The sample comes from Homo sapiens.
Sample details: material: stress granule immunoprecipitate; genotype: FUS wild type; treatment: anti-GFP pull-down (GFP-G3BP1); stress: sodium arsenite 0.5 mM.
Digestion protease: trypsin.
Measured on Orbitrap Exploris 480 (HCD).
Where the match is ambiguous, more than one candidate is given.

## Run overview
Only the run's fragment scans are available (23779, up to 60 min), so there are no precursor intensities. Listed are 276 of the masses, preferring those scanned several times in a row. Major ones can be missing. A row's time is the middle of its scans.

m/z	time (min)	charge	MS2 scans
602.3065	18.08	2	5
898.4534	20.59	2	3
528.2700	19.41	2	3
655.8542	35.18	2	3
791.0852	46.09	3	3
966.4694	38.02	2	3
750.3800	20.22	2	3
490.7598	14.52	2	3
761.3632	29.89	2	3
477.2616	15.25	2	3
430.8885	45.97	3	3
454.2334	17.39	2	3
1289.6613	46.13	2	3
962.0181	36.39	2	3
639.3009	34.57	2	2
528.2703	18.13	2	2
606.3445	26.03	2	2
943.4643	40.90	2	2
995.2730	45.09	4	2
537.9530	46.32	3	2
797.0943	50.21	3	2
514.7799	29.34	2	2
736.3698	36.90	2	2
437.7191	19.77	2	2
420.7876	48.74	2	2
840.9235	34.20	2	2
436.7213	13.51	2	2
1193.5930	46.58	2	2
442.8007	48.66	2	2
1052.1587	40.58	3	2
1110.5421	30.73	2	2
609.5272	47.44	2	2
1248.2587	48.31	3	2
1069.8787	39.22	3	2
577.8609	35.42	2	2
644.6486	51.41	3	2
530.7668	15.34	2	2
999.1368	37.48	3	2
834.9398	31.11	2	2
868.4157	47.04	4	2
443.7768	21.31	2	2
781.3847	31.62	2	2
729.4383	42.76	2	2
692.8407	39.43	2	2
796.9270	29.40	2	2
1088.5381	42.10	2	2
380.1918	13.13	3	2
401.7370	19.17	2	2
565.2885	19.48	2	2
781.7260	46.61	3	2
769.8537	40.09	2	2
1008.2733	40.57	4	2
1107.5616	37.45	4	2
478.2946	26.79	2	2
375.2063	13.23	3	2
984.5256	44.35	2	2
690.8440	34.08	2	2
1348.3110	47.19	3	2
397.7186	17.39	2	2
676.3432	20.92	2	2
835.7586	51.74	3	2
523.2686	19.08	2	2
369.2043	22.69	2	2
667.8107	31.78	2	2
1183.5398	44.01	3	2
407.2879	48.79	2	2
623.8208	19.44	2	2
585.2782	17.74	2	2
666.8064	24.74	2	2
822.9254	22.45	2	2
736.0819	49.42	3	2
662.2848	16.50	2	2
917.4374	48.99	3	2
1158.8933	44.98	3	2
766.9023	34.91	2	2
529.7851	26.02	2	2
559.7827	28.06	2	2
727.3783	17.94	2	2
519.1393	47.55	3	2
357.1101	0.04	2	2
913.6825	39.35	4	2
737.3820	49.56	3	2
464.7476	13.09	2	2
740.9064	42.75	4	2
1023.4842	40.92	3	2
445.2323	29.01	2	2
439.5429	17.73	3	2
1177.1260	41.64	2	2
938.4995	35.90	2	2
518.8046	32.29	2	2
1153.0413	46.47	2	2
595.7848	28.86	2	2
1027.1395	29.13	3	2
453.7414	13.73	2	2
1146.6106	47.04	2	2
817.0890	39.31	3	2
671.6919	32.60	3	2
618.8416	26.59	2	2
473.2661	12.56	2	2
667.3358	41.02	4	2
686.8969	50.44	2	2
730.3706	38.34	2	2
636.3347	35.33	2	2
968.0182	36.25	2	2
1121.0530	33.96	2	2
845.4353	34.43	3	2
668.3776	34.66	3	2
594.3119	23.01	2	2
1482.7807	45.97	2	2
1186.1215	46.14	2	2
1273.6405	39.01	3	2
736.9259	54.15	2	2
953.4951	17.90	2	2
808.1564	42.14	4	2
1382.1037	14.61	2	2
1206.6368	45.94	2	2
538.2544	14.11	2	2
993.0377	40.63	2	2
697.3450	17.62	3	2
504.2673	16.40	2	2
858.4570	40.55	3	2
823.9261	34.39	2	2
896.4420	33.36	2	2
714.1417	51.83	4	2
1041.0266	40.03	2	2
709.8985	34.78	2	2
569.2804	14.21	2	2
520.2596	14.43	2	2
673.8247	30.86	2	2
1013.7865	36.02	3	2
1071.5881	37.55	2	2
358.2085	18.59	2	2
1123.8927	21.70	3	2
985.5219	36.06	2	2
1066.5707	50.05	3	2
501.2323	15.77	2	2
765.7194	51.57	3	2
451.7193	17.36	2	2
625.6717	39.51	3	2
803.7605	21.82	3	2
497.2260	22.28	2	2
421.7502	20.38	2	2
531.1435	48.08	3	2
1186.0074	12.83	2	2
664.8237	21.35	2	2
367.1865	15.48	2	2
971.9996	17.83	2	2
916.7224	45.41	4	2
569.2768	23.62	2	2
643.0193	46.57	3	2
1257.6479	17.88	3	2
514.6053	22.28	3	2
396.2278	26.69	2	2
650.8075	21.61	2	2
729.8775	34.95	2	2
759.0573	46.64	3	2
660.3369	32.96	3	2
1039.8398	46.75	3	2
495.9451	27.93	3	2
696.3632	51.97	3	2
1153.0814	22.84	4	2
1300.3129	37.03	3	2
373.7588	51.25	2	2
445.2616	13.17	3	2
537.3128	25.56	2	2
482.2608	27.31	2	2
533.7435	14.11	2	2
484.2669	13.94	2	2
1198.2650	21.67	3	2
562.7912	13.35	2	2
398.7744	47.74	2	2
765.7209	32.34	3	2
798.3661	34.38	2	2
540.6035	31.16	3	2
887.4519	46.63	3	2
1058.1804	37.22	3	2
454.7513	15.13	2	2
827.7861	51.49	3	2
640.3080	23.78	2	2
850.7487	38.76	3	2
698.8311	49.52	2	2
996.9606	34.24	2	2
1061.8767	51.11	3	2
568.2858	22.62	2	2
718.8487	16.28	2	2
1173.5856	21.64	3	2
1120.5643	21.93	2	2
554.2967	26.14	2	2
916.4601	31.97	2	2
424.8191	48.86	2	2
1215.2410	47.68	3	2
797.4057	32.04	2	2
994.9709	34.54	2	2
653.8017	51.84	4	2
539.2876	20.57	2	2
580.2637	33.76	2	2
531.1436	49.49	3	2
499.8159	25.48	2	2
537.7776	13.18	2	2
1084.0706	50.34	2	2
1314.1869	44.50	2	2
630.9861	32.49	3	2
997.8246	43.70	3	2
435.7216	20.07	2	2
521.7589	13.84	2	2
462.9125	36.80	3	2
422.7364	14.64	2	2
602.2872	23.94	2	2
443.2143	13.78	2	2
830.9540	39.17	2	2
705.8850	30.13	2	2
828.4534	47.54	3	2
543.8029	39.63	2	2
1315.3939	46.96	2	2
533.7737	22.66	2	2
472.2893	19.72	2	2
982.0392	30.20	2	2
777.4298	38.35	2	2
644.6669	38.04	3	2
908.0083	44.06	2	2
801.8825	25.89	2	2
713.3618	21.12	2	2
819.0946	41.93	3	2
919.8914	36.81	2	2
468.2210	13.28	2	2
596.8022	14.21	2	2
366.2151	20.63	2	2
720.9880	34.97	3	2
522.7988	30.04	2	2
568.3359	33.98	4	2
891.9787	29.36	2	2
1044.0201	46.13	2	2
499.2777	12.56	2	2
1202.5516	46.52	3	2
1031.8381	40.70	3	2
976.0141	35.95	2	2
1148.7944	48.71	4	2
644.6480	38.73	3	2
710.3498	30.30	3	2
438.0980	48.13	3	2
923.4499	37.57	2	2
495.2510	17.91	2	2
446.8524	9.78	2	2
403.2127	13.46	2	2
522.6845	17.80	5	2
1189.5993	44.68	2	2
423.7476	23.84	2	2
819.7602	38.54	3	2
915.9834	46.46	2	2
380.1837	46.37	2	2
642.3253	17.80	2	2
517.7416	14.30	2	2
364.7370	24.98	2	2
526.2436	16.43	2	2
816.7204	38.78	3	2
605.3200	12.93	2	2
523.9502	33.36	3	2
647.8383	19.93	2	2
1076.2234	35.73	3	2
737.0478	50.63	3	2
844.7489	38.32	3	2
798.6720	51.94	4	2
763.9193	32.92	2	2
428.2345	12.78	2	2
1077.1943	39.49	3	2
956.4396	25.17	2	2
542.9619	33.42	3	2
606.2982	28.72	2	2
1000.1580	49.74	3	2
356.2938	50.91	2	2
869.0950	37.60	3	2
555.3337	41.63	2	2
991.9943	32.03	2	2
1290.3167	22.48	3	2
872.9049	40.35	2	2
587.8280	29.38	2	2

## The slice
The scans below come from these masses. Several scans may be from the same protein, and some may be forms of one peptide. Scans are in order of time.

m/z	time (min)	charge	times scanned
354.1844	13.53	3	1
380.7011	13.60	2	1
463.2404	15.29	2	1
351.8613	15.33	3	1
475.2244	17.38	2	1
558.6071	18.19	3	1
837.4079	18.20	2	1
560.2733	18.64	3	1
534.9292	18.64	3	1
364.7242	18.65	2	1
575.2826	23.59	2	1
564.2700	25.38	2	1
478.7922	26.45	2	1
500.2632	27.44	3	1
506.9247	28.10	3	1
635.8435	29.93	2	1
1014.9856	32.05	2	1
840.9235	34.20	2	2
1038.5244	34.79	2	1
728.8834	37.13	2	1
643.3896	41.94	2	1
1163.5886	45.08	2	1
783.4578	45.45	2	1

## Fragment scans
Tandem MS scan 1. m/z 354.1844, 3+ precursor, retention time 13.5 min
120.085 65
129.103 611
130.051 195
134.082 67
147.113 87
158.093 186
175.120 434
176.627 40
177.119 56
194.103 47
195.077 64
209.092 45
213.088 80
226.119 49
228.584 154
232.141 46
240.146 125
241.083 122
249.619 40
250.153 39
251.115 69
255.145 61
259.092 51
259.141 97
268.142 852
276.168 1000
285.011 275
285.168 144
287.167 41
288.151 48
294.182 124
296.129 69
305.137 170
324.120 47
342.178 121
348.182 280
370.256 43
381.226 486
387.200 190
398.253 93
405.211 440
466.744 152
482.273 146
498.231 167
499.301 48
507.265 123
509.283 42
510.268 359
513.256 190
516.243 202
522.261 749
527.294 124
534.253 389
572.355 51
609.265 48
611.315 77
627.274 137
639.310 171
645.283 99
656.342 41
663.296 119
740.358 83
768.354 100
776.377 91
Assignment: QRLEEETR
Confidence in the match: 99%
Protein: Peripherin (PRPH, P41219)
Peak assignments: 134.08 [b2-H2O++] | 158.09 [y1-NH3] | 175.12 [y1] | 194.10 [y3-H2O++] | 241.08 [EE-H2O internal] | 255.15 [b4-H2O++] | 259.09 [EE internal] | 259.14 [y2-NH3] | 268.14 [b2-NH3] | 276.17 [y2] | 285.17 [b2] | 348.18 [p-H2O+++] | 370.26 [a3] | 381.23 [b3-NH3] | 387.20 [y3-H2O] | 398.25 [b3] | 405.21 [y3] | 466.74 [y7++] | 499.30 [a4] | 509.28 [b4-H2O] | 510.27 [b4-NH3] | 516.24 [y4-H2O] | 527.29 [b4] | 534.25 [y4] | 639.31 [b5-NH3] | 645.28 [y5-H2O] | 656.34 [b5] | 663.30 [y5] | 768.35 [b6-NH3] | 776.38 [y6]

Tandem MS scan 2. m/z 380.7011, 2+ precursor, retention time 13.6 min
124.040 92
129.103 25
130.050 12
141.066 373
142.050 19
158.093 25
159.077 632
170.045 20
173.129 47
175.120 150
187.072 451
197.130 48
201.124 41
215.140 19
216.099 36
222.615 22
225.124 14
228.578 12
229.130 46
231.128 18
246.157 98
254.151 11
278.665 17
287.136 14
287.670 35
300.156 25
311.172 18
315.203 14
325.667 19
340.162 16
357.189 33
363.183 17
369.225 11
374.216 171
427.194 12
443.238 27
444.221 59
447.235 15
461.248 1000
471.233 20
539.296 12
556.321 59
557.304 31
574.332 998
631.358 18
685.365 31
Assignment: GELSQAR
Confidence in the match: 90%
Protein: Peripherin (PRPH, P41219)
Peak assignments: 158.09 [y1-NH3] | 159.08 [a2] | 173.13 [LS-CO internal] | 175.12 [y1] | 187.07 [b2] | 201.12 [LS internal] | 216.10 [SQ internal] | 222.62 [y4-NH3++] | 229.13 [y2-NH3] | 231.13 [y4++] | 246.16 [y2] | 278.67 [y5-H2O++] | 287.14 [SQA internal] | 287.67 [y5++] | 300.16 [b3] | 357.19 [y3-NH3] | 374.22 [y3] | 443.24 [y4-H2O] | 444.22 [y4-NH3] | 461.25 [y4] | 556.32 [y5-H2O] | 557.30 [y5-NH3] | 574.33 [y5] | 685.37 [y6-H2O]

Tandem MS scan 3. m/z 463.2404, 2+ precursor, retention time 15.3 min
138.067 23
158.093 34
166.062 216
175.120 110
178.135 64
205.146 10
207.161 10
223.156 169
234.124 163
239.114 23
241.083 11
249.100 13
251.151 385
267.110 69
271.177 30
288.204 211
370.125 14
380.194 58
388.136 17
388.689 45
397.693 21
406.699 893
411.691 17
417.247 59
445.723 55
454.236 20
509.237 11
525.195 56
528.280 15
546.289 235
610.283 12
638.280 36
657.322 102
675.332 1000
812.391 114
Assignment: LHEEELR
Confidence in the match: 99%
Protein: Peripherin (PRPH, P41219)
Peak assignments: 158.09 [y1-NH3] | 175.12 [y1] | 223.16 [a2] | 239.11 [HE-CO internal] | 249.10 [HE-H2O internal] | 251.15 [b2] | 267.11 [HE internal] | 271.18 [y2-NH3] | 288.20 [y2] | 370.13 [EEE-H2O internal] | 380.19 [b3] | 388.14 [EEE internal] | 397.69 [y6-H2O++] | 406.70 [y6++] | 417.25 [y3] | 454.24 [p-H2O++] | 509.24 [b4] | 525.20 [HEEE internal] | 528.28 [y4-H2O] | 546.29 [y4] | 610.28 [a5] | 638.28 [b5] | 657.32 [y5-H2O] | 675.33 [y5] | 812.39 [y6]

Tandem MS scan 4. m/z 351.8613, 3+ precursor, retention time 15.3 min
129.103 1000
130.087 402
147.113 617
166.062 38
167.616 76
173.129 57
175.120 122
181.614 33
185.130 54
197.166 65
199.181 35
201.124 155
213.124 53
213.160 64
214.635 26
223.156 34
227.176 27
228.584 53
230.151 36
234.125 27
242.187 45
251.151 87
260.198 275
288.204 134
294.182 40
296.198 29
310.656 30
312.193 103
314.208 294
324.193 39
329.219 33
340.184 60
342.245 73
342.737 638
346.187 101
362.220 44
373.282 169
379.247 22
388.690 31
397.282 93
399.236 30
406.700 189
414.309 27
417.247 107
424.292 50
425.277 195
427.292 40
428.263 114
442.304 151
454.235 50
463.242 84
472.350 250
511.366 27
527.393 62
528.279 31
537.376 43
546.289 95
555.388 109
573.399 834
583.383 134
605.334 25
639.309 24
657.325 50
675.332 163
Against scan 3, this peptide measures about 128.10 Da heavier. Shared peaks include scan 3's y1, y2, y3, y4, y5 and y6++. Moved by the same mass: that scan's b2 to 379.25 (b3 here).
Assignment: KLHEEELR
Confidence in the match: 99%
Protein: Peripherin (PRPH, P41219)
Peak assignments: 175.12 [y1] | 181.61 [b3-NH3++] | 242.19 [b2] | 288.20 [y2] | 310.66 [b5-NH3++] | 346.19 [p-NH3+++] | 362.22 [b3-NH3] | 379.25 [b3] | 399.24 [y3-H2O] | 406.70 [y6++] | 417.25 [y3] | 454.24 [y7-H2O++] | 463.24 [y7++] | 528.28 [y4-H2O] | 546.29 [y4] | 657.33 [y5-H2O] | 675.33 [y5]

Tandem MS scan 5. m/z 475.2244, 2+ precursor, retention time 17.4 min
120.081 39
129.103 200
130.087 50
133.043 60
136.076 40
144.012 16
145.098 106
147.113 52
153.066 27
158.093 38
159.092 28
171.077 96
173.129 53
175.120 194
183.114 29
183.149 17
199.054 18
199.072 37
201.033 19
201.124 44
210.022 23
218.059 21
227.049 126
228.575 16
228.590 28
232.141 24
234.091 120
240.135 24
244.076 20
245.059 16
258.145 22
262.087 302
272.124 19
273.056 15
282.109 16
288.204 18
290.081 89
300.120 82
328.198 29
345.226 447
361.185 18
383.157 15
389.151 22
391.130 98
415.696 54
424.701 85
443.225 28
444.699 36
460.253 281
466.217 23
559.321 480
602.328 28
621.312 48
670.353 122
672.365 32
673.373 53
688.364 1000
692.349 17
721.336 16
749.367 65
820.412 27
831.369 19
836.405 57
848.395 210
Assignment: TC[+57.0215]EVDGLR
Confidence in the match: 99%
Protein: Peripherin (PRPH, P41219)
Peak assignments: 133.04 [imm(C(cam))] | 158.09 [y1-NH3] | 175.12 [y1] | 234.09 [a2] | 244.08 [b2-H2O] | 262.09 [b2] | 272.12 [VDG internal] | 288.20 [y2] | 290.08 [C[+57.0215]E internal] | 328.20 [y3-NH3] | 345.23 [y3] | 389.15 [C[+57.0215]EV internal] | 391.13 [b3] | 415.70 [y7-H2O++] | 424.70 [y7++] | 443.23 [y4-NH3] | 460.25 [y4] | 466.22 [p-H2O++] | 559.32 [y5] | 670.35 [y6-H2O] | 688.36 [y6] | 831.37 [y7-NH3] | 848.40 [y7]

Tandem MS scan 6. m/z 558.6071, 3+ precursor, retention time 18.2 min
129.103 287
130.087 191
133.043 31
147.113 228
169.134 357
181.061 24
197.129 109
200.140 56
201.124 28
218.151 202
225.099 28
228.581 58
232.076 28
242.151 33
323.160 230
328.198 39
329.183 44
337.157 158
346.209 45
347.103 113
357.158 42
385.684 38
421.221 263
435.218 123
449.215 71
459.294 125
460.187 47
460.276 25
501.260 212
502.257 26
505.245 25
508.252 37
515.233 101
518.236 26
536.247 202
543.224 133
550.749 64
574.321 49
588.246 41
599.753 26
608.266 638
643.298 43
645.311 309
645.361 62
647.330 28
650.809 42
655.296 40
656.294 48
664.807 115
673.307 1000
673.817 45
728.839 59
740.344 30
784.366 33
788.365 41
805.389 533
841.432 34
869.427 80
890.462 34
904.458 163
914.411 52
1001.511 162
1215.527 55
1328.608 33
Assignment: RYESHPVC[+57.0215]ADLQAK
Confidence in the match: 99%
Protein: MICOS complex subunit MIC19 (CHCHD3, Q9NX63)
Peak assignments: 129.10 [y1-H2O] | 130.09 [y1-NH3] | 133.04 [imm(C(cam))] | 147.11 [y1] | 169.13 [PV-CO internal] | 197.13 [PV internal] | 200.14 [y2-H2O] | 201.12 [y2-NH3] | 218.15 [y2] | 225.10 [SH internal] | 232.08 [C[+57.0215]A internal] | 242.15 [LQ internal] | 328.20 [y3-H2O] | 329.18 [y3-NH3] | 337.16 [b5++] | 346.21 [y3] | 347.10 [C[+57.0215]AD internal] | 357.16 [PVC[+57.0215] internal] | 385.68 [b6++] | 421.22 [a3] | 435.22 [b7++] | 449.22 [b3] | 459.29 [y4] | 460.19 [C[+57.0215]ADL internal] | 501.26 [y9++] | 508.25 [a4] | 515.23 [b8++] | 518.24 [b4-H2O] | 536.25 [b4] | 543.22 [PVC[+57.0215]AD internal] | 550.75 [b9++] | 574.32 [y5] | 599.75 [b10-NH3++] | 608.27 [b10++] | 645.31 [a5] | 645.36 [y6] | 655.30 [b5-H2O] | 656.29 [b11-NH3++] | 664.81 [b11++] | 673.31 [b5] | 728.84 [b12++] | 788.37 [y7-NH3] | 805.39 [y7] | 841.43 [a7] | 869.43 [b7] | 904.46 [y8] | 1001.51 [y9] | 1215.53 [b10] | 1328.61 [b11]

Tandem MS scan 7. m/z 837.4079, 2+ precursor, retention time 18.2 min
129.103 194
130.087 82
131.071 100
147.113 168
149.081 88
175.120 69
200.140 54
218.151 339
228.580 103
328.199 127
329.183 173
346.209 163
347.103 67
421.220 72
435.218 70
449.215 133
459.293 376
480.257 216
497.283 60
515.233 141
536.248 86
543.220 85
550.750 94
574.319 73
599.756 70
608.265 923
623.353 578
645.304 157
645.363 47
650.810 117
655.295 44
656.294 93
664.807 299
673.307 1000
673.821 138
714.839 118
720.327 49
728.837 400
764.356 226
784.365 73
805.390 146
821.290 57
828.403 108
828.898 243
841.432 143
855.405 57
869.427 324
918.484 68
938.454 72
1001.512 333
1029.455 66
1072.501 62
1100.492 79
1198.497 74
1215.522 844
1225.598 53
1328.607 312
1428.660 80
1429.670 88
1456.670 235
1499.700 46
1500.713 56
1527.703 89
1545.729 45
The same neutral mass as scan 6, in a different charge state and at about the same time. Recurring here: that scan's y1, y2, y3, y4, y5, y6, y7 and y9.
Assignment: RYESHPVC[+57.0215]ADLQAK
Confidence in the match: 99%
Protein: MICOS complex subunit MIC19 (CHCHD3, Q9NX63)
Peak assignments: 129.10 [y1-H2O] | 130.09 [y1-NH3] | 147.11 [y1] | 200.14 [y2-H2O] | 218.15 [y2] | 328.20 [y3-H2O] | 329.18 [y3-NH3] | 346.21 [y3] | 347.10 [C[+57.0215]AD internal] | 421.22 [a3] | 435.22 [b7++] | 449.22 [b3] | 459.29 [y4] | 515.23 [b8++] | 536.25 [b4] | 543.22 [PVC[+57.0215]AD internal] | 550.75 [b9++] | 574.32 [y5] | 599.76 [b10-NH3++] | 608.27 [b10++] | 645.36 [y6] | 655.30 [b5-H2O] | 656.29 [b11-NH3++] | 664.81 [b11++] | 673.31 [b5] | 720.33 [b12-NH3++] | 728.84 [b12++] | 764.36 [b13++] | 805.39 [y7] | 828.40 [p-H2O++] | 828.90 [p-NH3++] | 841.43 [a7] | 869.43 [b7] | 1001.51 [y9] | 1029.46 [b8] | 1072.50 [a9] | 1100.49 [b9] | 1198.50 [b10-NH3] | 1215.52 [b10] | 1225.60 [y11] | 1328.61 [b11] | 1456.67 [b12] | 1499.70 [y13-H2O] | 1500.71 [y13-H2O 13C] | 1527.70 [b13]

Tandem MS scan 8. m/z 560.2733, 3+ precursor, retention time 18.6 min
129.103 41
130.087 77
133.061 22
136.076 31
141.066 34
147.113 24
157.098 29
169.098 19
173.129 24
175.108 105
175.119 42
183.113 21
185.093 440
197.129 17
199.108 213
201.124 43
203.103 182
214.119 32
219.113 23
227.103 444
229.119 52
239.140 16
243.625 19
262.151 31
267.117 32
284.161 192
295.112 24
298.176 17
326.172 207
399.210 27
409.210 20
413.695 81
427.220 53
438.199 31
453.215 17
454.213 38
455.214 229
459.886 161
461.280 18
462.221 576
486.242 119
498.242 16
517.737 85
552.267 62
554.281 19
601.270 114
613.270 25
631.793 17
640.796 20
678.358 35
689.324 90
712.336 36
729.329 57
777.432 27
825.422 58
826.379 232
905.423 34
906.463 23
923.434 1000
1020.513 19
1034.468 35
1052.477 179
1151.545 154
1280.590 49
Assignment: TTVPEVEPPQDSHSR
Confidence in the match: 99%
Protein: Peripherin (PRPH, P41219)
Peak assignments: 173.13 [TV-CO internal] | 175.11 [a2] | 175.12 [y1] | 183.11 [TV-H2O internal] | 185.09 [b2-H2O] | 197.13 [VP internal] | 199.11 [PE-CO internal] | 201.12 [TV internal] | 203.10 [b2] | 227.10 [PE internal] | 229.12 [EV internal] | 243.63 [y4++] | 262.15 [y2] | 284.16 [b3-H2O] | 298.18 [TVP internal] | 326.17 [VPE internal] | 399.21 [y3] | 413.70 [y7++] | 427.22 [TVPE internal] | 438.20 [PPQD internal] | 453.22 [y8-H2O++] | 455.21 [PEVE internal] | 459.89 [y12+++] | 462.22 [y8++] | 486.24 [y4] | 517.74 [y9-H2O++] | 552.27 [PEVEP internal] | 601.27 [y5] | 631.79 [y11-H2O++] | 640.80 [y11++] | 689.32 [y12++] | 729.33 [y6] | 826.38 [y7] | 905.42 [y8-H2O] | 923.43 [y8] | 1034.47 [y9-H2O] | 1052.48 [y9] | 1151.55 [y10]

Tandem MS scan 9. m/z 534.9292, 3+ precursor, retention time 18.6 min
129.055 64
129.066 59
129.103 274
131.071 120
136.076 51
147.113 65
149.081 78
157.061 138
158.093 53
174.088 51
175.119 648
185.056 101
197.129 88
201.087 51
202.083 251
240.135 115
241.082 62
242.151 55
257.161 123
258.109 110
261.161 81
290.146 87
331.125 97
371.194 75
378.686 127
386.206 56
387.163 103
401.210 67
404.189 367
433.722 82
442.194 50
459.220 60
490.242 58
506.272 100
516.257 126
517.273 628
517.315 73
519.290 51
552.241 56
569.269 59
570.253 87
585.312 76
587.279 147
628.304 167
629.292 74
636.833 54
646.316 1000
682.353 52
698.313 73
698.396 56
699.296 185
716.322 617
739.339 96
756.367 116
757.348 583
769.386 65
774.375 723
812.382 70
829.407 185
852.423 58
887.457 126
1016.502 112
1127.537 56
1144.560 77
Assignment: SNEKQELQELNDR
Confidence in the match: 99%
Protein: Peripherin (PRPH, P41219)
Peak assignments: 158.09 [y1-NH3] | 174.09 [a2] | 175.12 [y1] | 185.06 [b2-NH3] | 202.08 [b2] | 242.15 [LQ internal] | 257.16 [KQ internal] | 258.11 [QE internal] | 290.15 [y2] | 331.13 [b3] | 371.19 [QEL internal] | 378.69 [y6-H2O++] | 386.21 [EKQ internal] | 387.16 [y3-NH3] | 404.19 [y3] | 442.19 [b4-NH3] | 459.22 [b4] | 517.27 [y4] | 569.27 [b5-H2O] | 570.25 [b5-NH3] | 587.28 [b5] | 628.30 [y5-H2O] | 629.29 [y5-NH3] | 636.83 [y10++] | 646.32 [y5] | 698.31 [b6-H2O] | 699.30 [b6-NH3] | 716.32 [b6] | 756.37 [y6-H2O] | 757.35 [y6-NH3] | 774.38 [y6] | 812.38 [b7-NH3] | 829.41 [b7] | 887.46 [y7] | 1016.50 [y8] | 1127.54 [y9-NH3] | 1144.56 [y9]

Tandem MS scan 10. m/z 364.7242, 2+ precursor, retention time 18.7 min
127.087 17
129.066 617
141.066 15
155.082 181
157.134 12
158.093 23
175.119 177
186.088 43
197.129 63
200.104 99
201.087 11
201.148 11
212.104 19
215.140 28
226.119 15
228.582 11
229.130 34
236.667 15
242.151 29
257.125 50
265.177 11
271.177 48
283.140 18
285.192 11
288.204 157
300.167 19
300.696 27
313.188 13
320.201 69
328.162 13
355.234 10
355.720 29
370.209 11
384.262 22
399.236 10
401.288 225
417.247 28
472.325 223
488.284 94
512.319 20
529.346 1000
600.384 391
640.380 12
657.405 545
Assignment: AGAGALLR
Confidence in the match: 99%
Protein: Peripherin (PRPH, P41219)
Peak assignments: 129.07 [b2] | 158.09 [y1-NH3] | 175.12 [y1] | 186.09 [GAG internal] | 200.10 [b3] | 229.13 [a4] | 236.67 [y4++] | 242.15 [GAL internal] | 257.13 [b4] | 265.18 [y5++] | 271.18 [y2-NH3] | 288.20 [y2] | 300.17 [a5] | 300.70 [y6++] | 313.19 [AGAL internal] | 328.16 [b5] | 355.23 [GALL internal] | 355.72 [p-H2O++] | 384.26 [y3-NH3] | 401.29 [y3] | 472.33 [y4] | 512.32 [y5-NH3] | 529.35 [y5] | 600.38 [y6] | 640.38 [y7-NH3] | 657.41 [y7]

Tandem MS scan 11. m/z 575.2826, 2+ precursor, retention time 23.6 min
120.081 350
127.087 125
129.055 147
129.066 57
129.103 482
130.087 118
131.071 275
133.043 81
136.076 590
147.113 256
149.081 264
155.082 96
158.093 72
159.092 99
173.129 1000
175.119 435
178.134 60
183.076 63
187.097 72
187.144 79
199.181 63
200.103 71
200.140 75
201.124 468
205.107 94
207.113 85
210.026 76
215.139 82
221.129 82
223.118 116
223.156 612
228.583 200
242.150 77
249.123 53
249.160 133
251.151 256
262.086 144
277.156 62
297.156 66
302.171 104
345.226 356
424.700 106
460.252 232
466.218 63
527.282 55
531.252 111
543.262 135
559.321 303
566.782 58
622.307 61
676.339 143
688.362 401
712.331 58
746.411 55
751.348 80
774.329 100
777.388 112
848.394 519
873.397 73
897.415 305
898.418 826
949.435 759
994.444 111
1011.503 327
Compared with scan 5, this peptide measures about 200.12 Da heavier. The peaks in common include that scan's y1, y3, y4, y5, y6, y7 and y7++.
Assignment: SLTC[+57.0215]EVDGLR
Confidence in the match: 99%
Protein: Peripherin (PRPH, P41219)
Peak assignments: 133.04 [imm(C(cam))] | 158.09 [y1-NH3] | 173.13 [a2] | 175.12 [y1] | 201.12 [b2] | 302.17 [b3] | 345.23 [y3] | 424.70 [y7++] | 460.25 [y4] | 466.22 [y8-H2O++] | 559.32 [y5] | 688.36 [y6] | 848.39 [y7] | 949.44 [y8]

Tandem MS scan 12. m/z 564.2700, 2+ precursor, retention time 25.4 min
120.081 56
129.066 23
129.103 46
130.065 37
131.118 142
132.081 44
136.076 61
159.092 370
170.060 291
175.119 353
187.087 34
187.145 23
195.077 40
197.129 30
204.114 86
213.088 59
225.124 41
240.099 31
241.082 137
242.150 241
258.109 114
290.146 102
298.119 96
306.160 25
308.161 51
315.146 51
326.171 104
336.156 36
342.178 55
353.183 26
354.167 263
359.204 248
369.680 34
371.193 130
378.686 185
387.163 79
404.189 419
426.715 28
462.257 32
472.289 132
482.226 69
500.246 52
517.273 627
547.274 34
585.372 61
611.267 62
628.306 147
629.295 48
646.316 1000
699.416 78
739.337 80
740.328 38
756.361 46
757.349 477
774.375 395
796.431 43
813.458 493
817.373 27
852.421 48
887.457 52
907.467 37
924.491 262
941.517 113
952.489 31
Compared with scan 9, the neutral mass is about 475.24 Da lighter. The peaks in common include scan 9's y1, y2, y3, y4, y5, y6 and y7. Shifted by that mass: scan 9's b6 to 241.08 (b2 here), b7 to 354.17 (b3 here).
Assignment: [-17.0265]-QELQELNDR
Confidence in the match: 99%
Protein: Peripherin (PRPH, P41219)
Peak assignments: 175.12 [y1] | 213.09 [a2] | 240.10 [QE-H2O internal] | 241.08 [b2] | 242.15 [LQ internal] | 258.11 [QE internal] | 290.15 [y2] | 315.15 [y5-NH3++] | 326.17 [a3] | 336.16 [b3-H2O] | 353.18 [ELQ-H2O internal] | 354.17 [b3] | 371.19 [ELQ internal] | 378.69 [y6-H2O++] | 387.16 [y3-NH3] | 404.19 [y3] | 482.23 [b4] | 500.25 [y4-NH3] | 517.27 [y4] | 611.27 [b5] | 628.31 [y5-H2O] | 629.30 [y5-NH3] | 646.32 [y5] | 756.36 [y6-H2O] | 757.35 [y6-NH3] | 774.38 [y6] | 887.46 [y7]
Probable second peptide in the scan: WQNNLLPSR [z=2] - 359.20 [y3] | 472.29 [y4] | 585.37 [y5] | 699.42 [y6] | 813.46 [y7] | 941.52 [y8]

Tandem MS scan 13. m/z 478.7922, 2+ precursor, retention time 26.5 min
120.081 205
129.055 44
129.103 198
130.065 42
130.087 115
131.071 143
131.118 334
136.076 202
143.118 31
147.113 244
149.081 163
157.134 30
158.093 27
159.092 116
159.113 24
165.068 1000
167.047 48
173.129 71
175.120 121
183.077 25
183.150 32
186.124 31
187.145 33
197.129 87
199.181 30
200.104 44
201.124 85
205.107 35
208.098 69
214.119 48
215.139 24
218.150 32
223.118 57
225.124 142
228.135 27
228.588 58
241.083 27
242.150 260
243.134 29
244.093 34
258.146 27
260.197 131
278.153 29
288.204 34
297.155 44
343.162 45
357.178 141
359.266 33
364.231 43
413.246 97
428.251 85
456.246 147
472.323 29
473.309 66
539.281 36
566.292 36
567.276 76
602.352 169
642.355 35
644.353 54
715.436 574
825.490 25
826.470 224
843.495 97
Assignment: LQLENVIK
Confidence in the match: 99%
Protein: Sodium channel and clathrin linker 1 (SCLT1, Q96NL6)
Peak assignments: 129.10 [y1-H2O] | 130.09 [y1-NH3] | 147.11 [y1] | 225.12 [b2-NH3] | 242.15 [b2] | 260.20 [y2] | 343.16 [ENV internal] | 357.18 [LEN internal] | 359.27 [y3] | 413.25 [y7-H2O++] | 456.25 [LENV internal] | 473.31 [y4] | 602.35 [y5] | 715.44 [y6] | 825.49 [y7-H2O] | 826.47 [y7-NH3] | 843.50 [y7]

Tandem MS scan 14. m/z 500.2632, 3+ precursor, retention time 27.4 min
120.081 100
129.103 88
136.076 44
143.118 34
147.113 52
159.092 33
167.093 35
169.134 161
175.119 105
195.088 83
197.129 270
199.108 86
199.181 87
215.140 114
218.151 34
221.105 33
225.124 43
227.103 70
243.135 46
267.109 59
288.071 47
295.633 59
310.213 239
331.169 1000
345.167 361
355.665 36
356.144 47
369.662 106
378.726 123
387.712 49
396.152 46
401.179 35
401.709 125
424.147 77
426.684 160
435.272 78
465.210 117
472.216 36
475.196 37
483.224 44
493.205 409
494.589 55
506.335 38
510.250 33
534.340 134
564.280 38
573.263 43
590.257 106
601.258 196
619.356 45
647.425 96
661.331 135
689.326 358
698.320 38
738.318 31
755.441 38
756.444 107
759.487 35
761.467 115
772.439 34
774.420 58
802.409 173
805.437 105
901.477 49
Assignment: REDAEHNLVLFR
Confidence in the match: 99%
Protein: Peripherin (PRPH, P41219)
Peak assignments: 120.08 [imm(F)] | 175.12 [y1] | 369.66 [b6++] | 401.18 [b3] | 426.68 [b7++] | 435.27 [y3] | 472.22 [b4] | 483.22 [b8++] | 494.59 [p-NH3+++] | 534.34 [y4] | 573.26 [a5] | 601.26 [b5] | 647.43 [y5] | 738.32 [b6] | 761.47 [y6]

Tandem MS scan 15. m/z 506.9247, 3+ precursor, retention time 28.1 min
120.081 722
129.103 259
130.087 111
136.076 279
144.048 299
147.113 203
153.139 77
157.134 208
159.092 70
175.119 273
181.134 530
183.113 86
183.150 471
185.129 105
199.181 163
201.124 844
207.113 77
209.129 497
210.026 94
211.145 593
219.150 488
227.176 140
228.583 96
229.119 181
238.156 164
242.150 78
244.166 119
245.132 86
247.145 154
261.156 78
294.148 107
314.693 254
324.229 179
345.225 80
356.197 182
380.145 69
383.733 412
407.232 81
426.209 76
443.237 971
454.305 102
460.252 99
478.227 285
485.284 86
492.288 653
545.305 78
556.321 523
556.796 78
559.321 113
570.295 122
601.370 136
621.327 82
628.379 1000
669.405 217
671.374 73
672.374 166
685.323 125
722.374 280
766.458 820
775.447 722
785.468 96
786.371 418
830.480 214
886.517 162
Against scan 11, the neutral mass is about 369.20 Da heavier. Shared peaks include that scan's y1, y3, y4 and y5. Moved by the same mass: that scan's b3 to 671.37 (b6 here).
Assignment: QIQSLTC[+57.0215]EVDGLR
Confidence in the match: 90%
Protein: Peripherin (PRPH, P41219)
Peak assignments: 175.12 [y1] | 242.15 [b2] | 345.23 [y3] | 460.25 [y4] | 559.32 [y5] | 671.37 [b6]

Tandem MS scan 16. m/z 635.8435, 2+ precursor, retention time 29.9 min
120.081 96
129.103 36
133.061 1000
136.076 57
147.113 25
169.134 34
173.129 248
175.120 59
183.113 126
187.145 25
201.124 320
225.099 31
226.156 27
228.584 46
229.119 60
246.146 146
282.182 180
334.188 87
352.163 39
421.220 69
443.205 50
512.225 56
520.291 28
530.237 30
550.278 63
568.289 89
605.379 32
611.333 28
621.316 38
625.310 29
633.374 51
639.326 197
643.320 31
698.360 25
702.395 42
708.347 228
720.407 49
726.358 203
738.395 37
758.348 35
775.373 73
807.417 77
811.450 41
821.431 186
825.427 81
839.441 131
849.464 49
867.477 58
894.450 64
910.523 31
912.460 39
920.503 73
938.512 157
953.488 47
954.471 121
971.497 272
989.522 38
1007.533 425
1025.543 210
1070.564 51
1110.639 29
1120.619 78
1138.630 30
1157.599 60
Assignment: ISVPVHSFASLN
Confidence in the match: 99%
Protein: Peripherin (PRPH, P41219)
Peak assignments: 120.08 [imm(F)] | 133.06 [y1] | 173.13 [a2] | 183.11 [b2-H2O] | 201.12 [b2] | 225.10 [HS internal] | 229.12 [y2-NH3] | 246.15 [y2] | 282.18 [b3-H2O] | 334.19 [PVH internal] | 421.22 [PVHS internal] | 443.21 [HSFA internal] | 568.29 [PVHSF internal] | 605.38 [a6] | 633.37 [b6] | 639.33 [PVHSFA internal] | 702.40 [b7-H2O] | 720.41 [b7] | 758.35 [y7-NH3] | 775.37 [y7] | 849.46 [b8-H2O] | 867.48 [b8] | 910.52 [a9] | 920.50 [b9-H2O] | 938.51 [b9] | 953.49 [y9-H2O] | 954.47 [y9-NH3] | 971.50 [y9] | 1007.53 [b10-H2O] | 1025.54 [b10] | 1070.56 [y10] | 1110.64 [a11] | 1120.62 [b11-H2O] | 1138.63 [b11] | 1157.60 [y11]

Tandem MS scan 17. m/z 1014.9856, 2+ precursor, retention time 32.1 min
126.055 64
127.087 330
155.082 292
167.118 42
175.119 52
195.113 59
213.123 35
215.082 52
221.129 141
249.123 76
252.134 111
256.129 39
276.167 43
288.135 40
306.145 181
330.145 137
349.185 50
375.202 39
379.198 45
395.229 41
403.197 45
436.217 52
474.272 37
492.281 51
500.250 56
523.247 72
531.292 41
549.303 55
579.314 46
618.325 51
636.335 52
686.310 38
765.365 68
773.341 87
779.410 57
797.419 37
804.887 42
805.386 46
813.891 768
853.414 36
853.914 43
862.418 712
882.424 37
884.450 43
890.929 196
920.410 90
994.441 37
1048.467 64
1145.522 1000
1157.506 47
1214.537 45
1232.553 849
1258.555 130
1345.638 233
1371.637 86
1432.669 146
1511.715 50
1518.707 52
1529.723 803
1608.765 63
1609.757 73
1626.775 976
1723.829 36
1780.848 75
Assignment: TFGPPPSLSPGAFSYSSSSR
Confidence in the match: 99%
Protein: Peripherin (PRPH, P41219)
Peak assignments: 127.09 [GP-CO internal] | 155.08 [GP internal] | 167.12 [PP-CO internal] | 175.12 [y1] | 195.11 [PP internal] | 221.13 [a2] | 249.12 [b2] | 252.13 [GPP internal] | 288.14 [b3-H2O] | 306.15 [b3] | 349.19 [y3] | 375.20 [a4] | 379.20 [PPPS internal] | 395.23 [PPSL internal] | 403.20 [b4] | 436.22 [y4] | 492.28 [PPPSL internal] | 500.25 [b5] | 523.25 [y5] | 579.31 [PPPSLS internal] | 686.31 [y6] | 765.37 [y15++] | 773.34 [y7] | 779.41 [b8-H2O] | 797.42 [b8] | 804.89 [y16-H2O++] | 805.39 [y16-H2O++ 13C] | 813.89 [y16++] | 853.41 [y17-H2O++] | 853.91 [y17-H2O++ 13C] | 862.42 [y17++] | 884.45 [b9] | 890.93 [y18++] | 920.41 [y8] | 1048.47 [y10] | 1145.52 [y11] | 1214.54 [y12-H2O] | 1232.55 [y12] | 1345.64 [y13] | 1432.67 [y14] | 1511.72 [y15-H2O] | 1529.72 [y15] | 1608.77 [y16-H2O] | 1609.76 [y16-NH3] | 1626.78 [y16] | 1723.83 [y17] | 1780.85 [y18]

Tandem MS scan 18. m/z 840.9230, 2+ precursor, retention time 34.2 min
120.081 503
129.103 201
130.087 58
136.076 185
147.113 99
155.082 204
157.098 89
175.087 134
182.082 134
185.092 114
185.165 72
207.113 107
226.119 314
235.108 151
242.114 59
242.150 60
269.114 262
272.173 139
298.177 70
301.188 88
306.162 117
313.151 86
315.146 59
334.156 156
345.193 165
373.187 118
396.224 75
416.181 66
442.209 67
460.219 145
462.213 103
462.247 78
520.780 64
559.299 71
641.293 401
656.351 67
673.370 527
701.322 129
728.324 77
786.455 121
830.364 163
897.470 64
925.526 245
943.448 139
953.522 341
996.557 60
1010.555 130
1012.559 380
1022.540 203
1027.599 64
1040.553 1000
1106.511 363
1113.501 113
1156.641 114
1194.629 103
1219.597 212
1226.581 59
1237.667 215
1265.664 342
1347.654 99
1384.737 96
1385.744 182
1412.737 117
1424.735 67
Assignment: RTFGPPPSLSPGAFSY
Confidence in the match: 99%
Protein: Peripherin (PRPH, P41219)
Peak assignments: 120.08 [imm(F)] | 136.08 [imm(Y)] | 182.08 [y1] | 226.12 [PGA internal] | 242.11 [SPG internal] | 269.11 [y2] | 298.18 [PSL internal] | 313.15 [SPGA internal] | 373.19 [PGAF internal] | 416.18 [y3] | 460.22 [PGAFS internal] | 462.25 [b4] | 520.78 [b10++] | 559.30 [b5] | 641.29 [y6] | 656.35 [b6] | 728.32 [y7] | 925.53 [a9] | 953.52 [b9] | 1012.56 [a10] | 1022.54 [b10-H2O] | 1040.55 [b10] | 1194.63 [b12] | 1219.60 [y12] | 1237.67 [a13] | 1265.66 [b13] | 1384.74 [a14] | 1412.74 [b14]

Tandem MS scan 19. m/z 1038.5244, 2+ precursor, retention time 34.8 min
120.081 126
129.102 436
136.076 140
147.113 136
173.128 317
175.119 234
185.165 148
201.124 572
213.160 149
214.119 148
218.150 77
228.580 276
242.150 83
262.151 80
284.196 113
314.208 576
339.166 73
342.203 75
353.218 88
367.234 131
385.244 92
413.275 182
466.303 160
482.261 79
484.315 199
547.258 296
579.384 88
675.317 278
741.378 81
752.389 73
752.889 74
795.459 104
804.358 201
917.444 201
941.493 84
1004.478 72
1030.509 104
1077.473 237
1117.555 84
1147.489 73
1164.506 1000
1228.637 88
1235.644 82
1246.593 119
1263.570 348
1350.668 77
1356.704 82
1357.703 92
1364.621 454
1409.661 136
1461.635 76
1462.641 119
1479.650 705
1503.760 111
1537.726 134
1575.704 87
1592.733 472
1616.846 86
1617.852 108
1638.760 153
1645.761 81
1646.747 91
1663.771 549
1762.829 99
Assignment: TVLVALDTVSC[+57.0215]LEQGNNSR
Confidence in the match: 99%
Protein: Chromosome-associated kinesin KIF4A (KIF4A, O95239) (or a close relative)
Peak assignments: 173.13 [a2] | 175.12 [y1] | 185.17 [VL-CO internal] | 201.12 [b2] | 213.16 [VL internal] | 262.15 [y2] | 284.20 [LVA internal] | 314.21 [b3] | 413.28 [b4] | 466.30 [b5-H2O] | 484.32 [b5] | 547.26 [y5] | 579.38 [b6-H2O] | 675.32 [y6] | 795.46 [b8-H2O] | 804.36 [y7] | 917.44 [y8] | 1077.47 [y9] | 1147.49 [y10-NH3] | 1164.51 [y10] | 1263.57 [y11] | 1364.62 [y12] | 1461.64 [y13-H2O] | 1462.64 [y13-H2O 13C] | 1479.65 [y13] | 1575.70 [y14-NH3] | 1592.73 [y14] | 1645.76 [y15-H2O] | 1646.75 [y15-NH3] | 1663.77 [y15] | 1762.83 [y16]

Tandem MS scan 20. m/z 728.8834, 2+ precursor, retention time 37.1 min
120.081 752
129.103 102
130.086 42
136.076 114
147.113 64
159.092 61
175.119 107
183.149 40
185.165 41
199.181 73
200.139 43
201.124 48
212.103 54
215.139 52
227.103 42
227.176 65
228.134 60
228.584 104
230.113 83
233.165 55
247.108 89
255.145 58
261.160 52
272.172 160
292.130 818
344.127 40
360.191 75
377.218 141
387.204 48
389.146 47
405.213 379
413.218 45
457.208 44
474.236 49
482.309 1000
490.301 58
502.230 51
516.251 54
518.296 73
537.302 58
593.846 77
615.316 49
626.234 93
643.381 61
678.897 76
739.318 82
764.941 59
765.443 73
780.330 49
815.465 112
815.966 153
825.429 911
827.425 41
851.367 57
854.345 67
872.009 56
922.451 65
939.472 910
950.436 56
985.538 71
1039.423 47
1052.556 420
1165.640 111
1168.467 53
Assignment: SGFLINPMDPIPR
Confidence in the match: 99%
Protein: Nesprin-3 (SYNE3, Q6ZMZ3)
Peak assignments: 120.08 [imm(F)] | 175.12 [y1] | 199.18 [LI-CO internal] | 200.14 [IN-CO internal] | 212.10 [NP internal] | 227.18 [LI internal] | 228.13 [IN internal] | 233.17 [FL-CO internal] | 255.15 [y2-NH3] | 261.16 [FL internal] | 272.17 [y2] | 292.13 [b3] | 344.13 [PMD internal] | 377.22 [a4] | 387.20 [b4-H2O] | 405.21 [b4] | 413.22 [y7++] | 457.21 [MDPI internal] | 482.31 [y4] | 490.30 [a5] | 518.30 [b5] | 615.32 [b6-NH3] | 825.43 [y7] | 922.45 [y8-NH3] | 939.47 [y8] | 1052.56 [y9] | 1165.64 [y10]

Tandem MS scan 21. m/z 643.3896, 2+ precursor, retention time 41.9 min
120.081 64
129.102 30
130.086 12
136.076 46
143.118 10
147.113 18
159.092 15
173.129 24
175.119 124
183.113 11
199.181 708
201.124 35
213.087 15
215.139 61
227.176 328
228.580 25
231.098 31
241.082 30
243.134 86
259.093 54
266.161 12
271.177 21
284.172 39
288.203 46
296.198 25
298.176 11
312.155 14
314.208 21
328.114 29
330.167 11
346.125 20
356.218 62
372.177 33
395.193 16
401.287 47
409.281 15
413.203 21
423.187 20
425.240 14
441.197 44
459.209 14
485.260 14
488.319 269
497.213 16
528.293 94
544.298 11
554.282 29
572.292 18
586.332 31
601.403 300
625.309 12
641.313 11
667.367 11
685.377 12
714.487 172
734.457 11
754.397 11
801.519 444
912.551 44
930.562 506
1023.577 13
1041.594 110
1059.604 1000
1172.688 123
Assignment: LLEESLLSLIR
Confidence in the match: 99%
Protein: Nesprin-3 (SYNE3, Q6ZMZ3)
Peak assignments: 173.13 [SL-CO internal] | 175.12 [y1] | 183.11 [SL-H2O internal] | 199.18 [a2] | 201.12 [SL internal] | 215.14 [LE-CO internal] | 227.18 [b2] | 231.10 [EE-CO internal] | 241.08 [EE-H2O internal] | 243.13 [LE internal] | 259.09 [EE internal] | 271.18 [y2-NH3] | 288.20 [y2] | 296.20 [SLL-H2O internal] | 312.16 [ESL-H2O internal] | 314.21 [SLL internal] | 328.11 [EES-H2O internal] | 330.17 [ESL internal] | 346.13 [EES internal] | 356.22 [b3] | 372.18 [LEE internal] | 401.29 [y3] | 459.21 [LEES internal] | 485.26 [b4] | 488.32 [y4] | 544.30 [a5] | 554.28 [b5-H2O] | 572.29 [b5] | 601.40 [y5] | 667.37 [b6-H2O] | 685.38 [b6] | 714.49 [y6] | 801.52 [y7] | 912.55 [y8-H2O] | 930.56 [y8] | 1041.59 [y9-H2O] | 1059.60 [y9] | 1172.69 [y10]

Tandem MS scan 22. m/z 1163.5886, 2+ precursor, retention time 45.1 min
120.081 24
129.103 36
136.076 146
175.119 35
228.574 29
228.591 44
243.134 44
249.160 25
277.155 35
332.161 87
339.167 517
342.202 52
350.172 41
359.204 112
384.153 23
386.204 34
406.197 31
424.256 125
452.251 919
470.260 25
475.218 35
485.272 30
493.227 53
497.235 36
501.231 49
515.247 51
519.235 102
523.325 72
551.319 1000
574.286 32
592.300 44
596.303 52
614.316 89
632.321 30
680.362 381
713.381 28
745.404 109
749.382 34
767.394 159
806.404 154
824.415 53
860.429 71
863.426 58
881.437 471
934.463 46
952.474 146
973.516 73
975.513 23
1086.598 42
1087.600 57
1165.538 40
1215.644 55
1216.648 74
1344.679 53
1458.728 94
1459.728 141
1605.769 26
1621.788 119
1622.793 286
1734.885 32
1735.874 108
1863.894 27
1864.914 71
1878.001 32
Assignment: VSYLEIYNEEILDLLC[+57.0215]PSR
Confidence in the match: 99%
Protein: Chromosome-associated kinesin KIF4A (KIF4A, O95239) (or a close relative)
Peak assignments: 136.08 [imm(Y)] | 175.12 [y1] | 332.16 [b3-H2O] | 342.20 [ILD internal] | 350.17 [b3] | 359.20 [y3] | 406.20 [YLE internal] | 493.23 [SYLE internal] | 519.24 [y4] | 574.29 [b5-H2O] | 592.30 [b5] | 614.32 [y5-H2O] | 632.32 [y5] | 745.40 [y6] | 860.43 [y7] | 973.52 [y8] | 1086.60 [y9] | 1087.60 [y9 13C] | 1215.64 [y10] | 1216.65 [y10 13C] | 1344.68 [y11] | 1458.73 [y12] | 1459.73 [y12 13C] | 1621.79 [y13] | 1734.89 [y14]

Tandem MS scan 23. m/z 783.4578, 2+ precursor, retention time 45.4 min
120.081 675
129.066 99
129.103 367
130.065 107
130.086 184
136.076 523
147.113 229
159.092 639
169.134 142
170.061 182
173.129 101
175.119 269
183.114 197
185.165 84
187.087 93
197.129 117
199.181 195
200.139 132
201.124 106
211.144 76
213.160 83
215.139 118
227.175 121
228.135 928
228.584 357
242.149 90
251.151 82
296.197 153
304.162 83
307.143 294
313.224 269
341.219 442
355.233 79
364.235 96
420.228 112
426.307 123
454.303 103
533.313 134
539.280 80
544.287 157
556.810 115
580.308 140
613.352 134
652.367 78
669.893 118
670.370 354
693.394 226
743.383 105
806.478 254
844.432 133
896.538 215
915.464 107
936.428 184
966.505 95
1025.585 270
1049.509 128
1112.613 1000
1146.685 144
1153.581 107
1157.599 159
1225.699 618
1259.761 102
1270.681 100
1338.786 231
Assignment: AGVLLSEILHLLC[+57.0215]K
Confidence in the match: 99%
Protein: Eukaryotic translation initiation factor 4 gamma 3 (EIF4G3, O43432)
Peak assignments: 129.07 [b2] | 129.10 [y1-H2O] | 130.09 [y1-NH3] | 147.11 [y1] | 173.13 [LS-CO internal] | 183.11 [LS-H2O internal] | 185.17 [VL-CO internal] | 199.18 [LL-CO internal] | 200.14 [a3] | 201.12 [LS internal] | 213.16 [VL internal] | 227.18 [LL internal] | 228.14 [b3] | 251.15 [LH internal] | 307.14 [y2] | 313.22 [a4] | 341.22 [b4] | 364.24 [ILH internal] | 420.23 [y3] | 426.31 [a5] | 454.30 [b5] | 533.31 [y4] | 556.81 [y9++] | 613.35 [y10++] | 652.37 [b7-H2O] | 669.89 [y11++] | 670.37 [b7] | 896.54 [b9] | 1025.59 [y8] | 1112.61 [y9] | 1146.69 [b11] | 1225.70 [y10] | 1259.76 [b12] | 1338.79 [y11]

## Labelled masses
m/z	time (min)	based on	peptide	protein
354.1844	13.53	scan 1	QRLEEETR	PRPH
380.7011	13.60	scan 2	GELSQAR	PRPH
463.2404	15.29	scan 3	LHEEELR	PRPH
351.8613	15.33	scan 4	KLHEEELR	PRPH
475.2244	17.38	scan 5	TC[+57.0215]EVDGLR	PRPH
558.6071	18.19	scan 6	RYESHPVC[+57.0215]ADLQAK	CHCHD3
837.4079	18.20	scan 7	RYESHPVC[+57.0215]ADLQAK	CHCHD3
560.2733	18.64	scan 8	TTVPEVEPPQDSHSR	PRPH
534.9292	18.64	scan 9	SNEKQELQELNDR	PRPH
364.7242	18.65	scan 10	AGAGALLR	PRPH
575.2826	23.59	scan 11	SLTC[+57.0215]EVDGLR	PRPH
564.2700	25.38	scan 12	[-17.0265]-QELQELNDR	PRPH
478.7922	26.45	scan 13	LQLENVIK	SCLT1
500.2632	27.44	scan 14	REDAEHNLVLFR	PRPH
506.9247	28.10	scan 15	QIQSLTC[+57.0215]EVDGLR	PRPH
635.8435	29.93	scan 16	ISVPVHSFASLN	PRPH
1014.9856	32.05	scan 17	TFGPPPSLSPGAFSYSSSSR	PRPH
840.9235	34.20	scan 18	RTFGPPPSLSPGAFSY	PRPH
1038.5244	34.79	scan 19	TVLVALDTVSC[+57.0215]LEQGNNSR	KIF4A (or a close relative)
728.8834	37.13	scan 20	SGFLINPMDPIPR	SYNE3
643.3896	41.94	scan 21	LLEESLLSLIR	SYNE3
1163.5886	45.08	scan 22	VSYLEIYNEEILDLLC[+57.0215]PSR	KIF4A (or a close relative)
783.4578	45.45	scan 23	AGVLLSEILHLLC[+57.0215]K	EIF4G3

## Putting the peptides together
- Scans 1, 2, 3, 4, 5, 8, 9, 10, 11, 12, 14, 15, 16, 17 and 18: 15 peptides of Peripherin (PRPH, P41219). These scans cover residues 19-39, 65-72, 95-107, 127-133, 181-188, 190-201, 230-237, 318-330, 407-418 and 421-435 of its 470 residues.
- Scans 19 and 22: 2 peptides of Chromosome-associated kinesin KIF4A (KIF4A, O95239). These scans cover residues 138-156 and 180-198 of its 1232 residues. Each could also come from a close relative.
- Scans 20 and 21: 2 peptides of Nesprin-3 (SYNE3, Q6ZMZ3). These scans cover residues 742-752 and 776-788 of its 975 residues.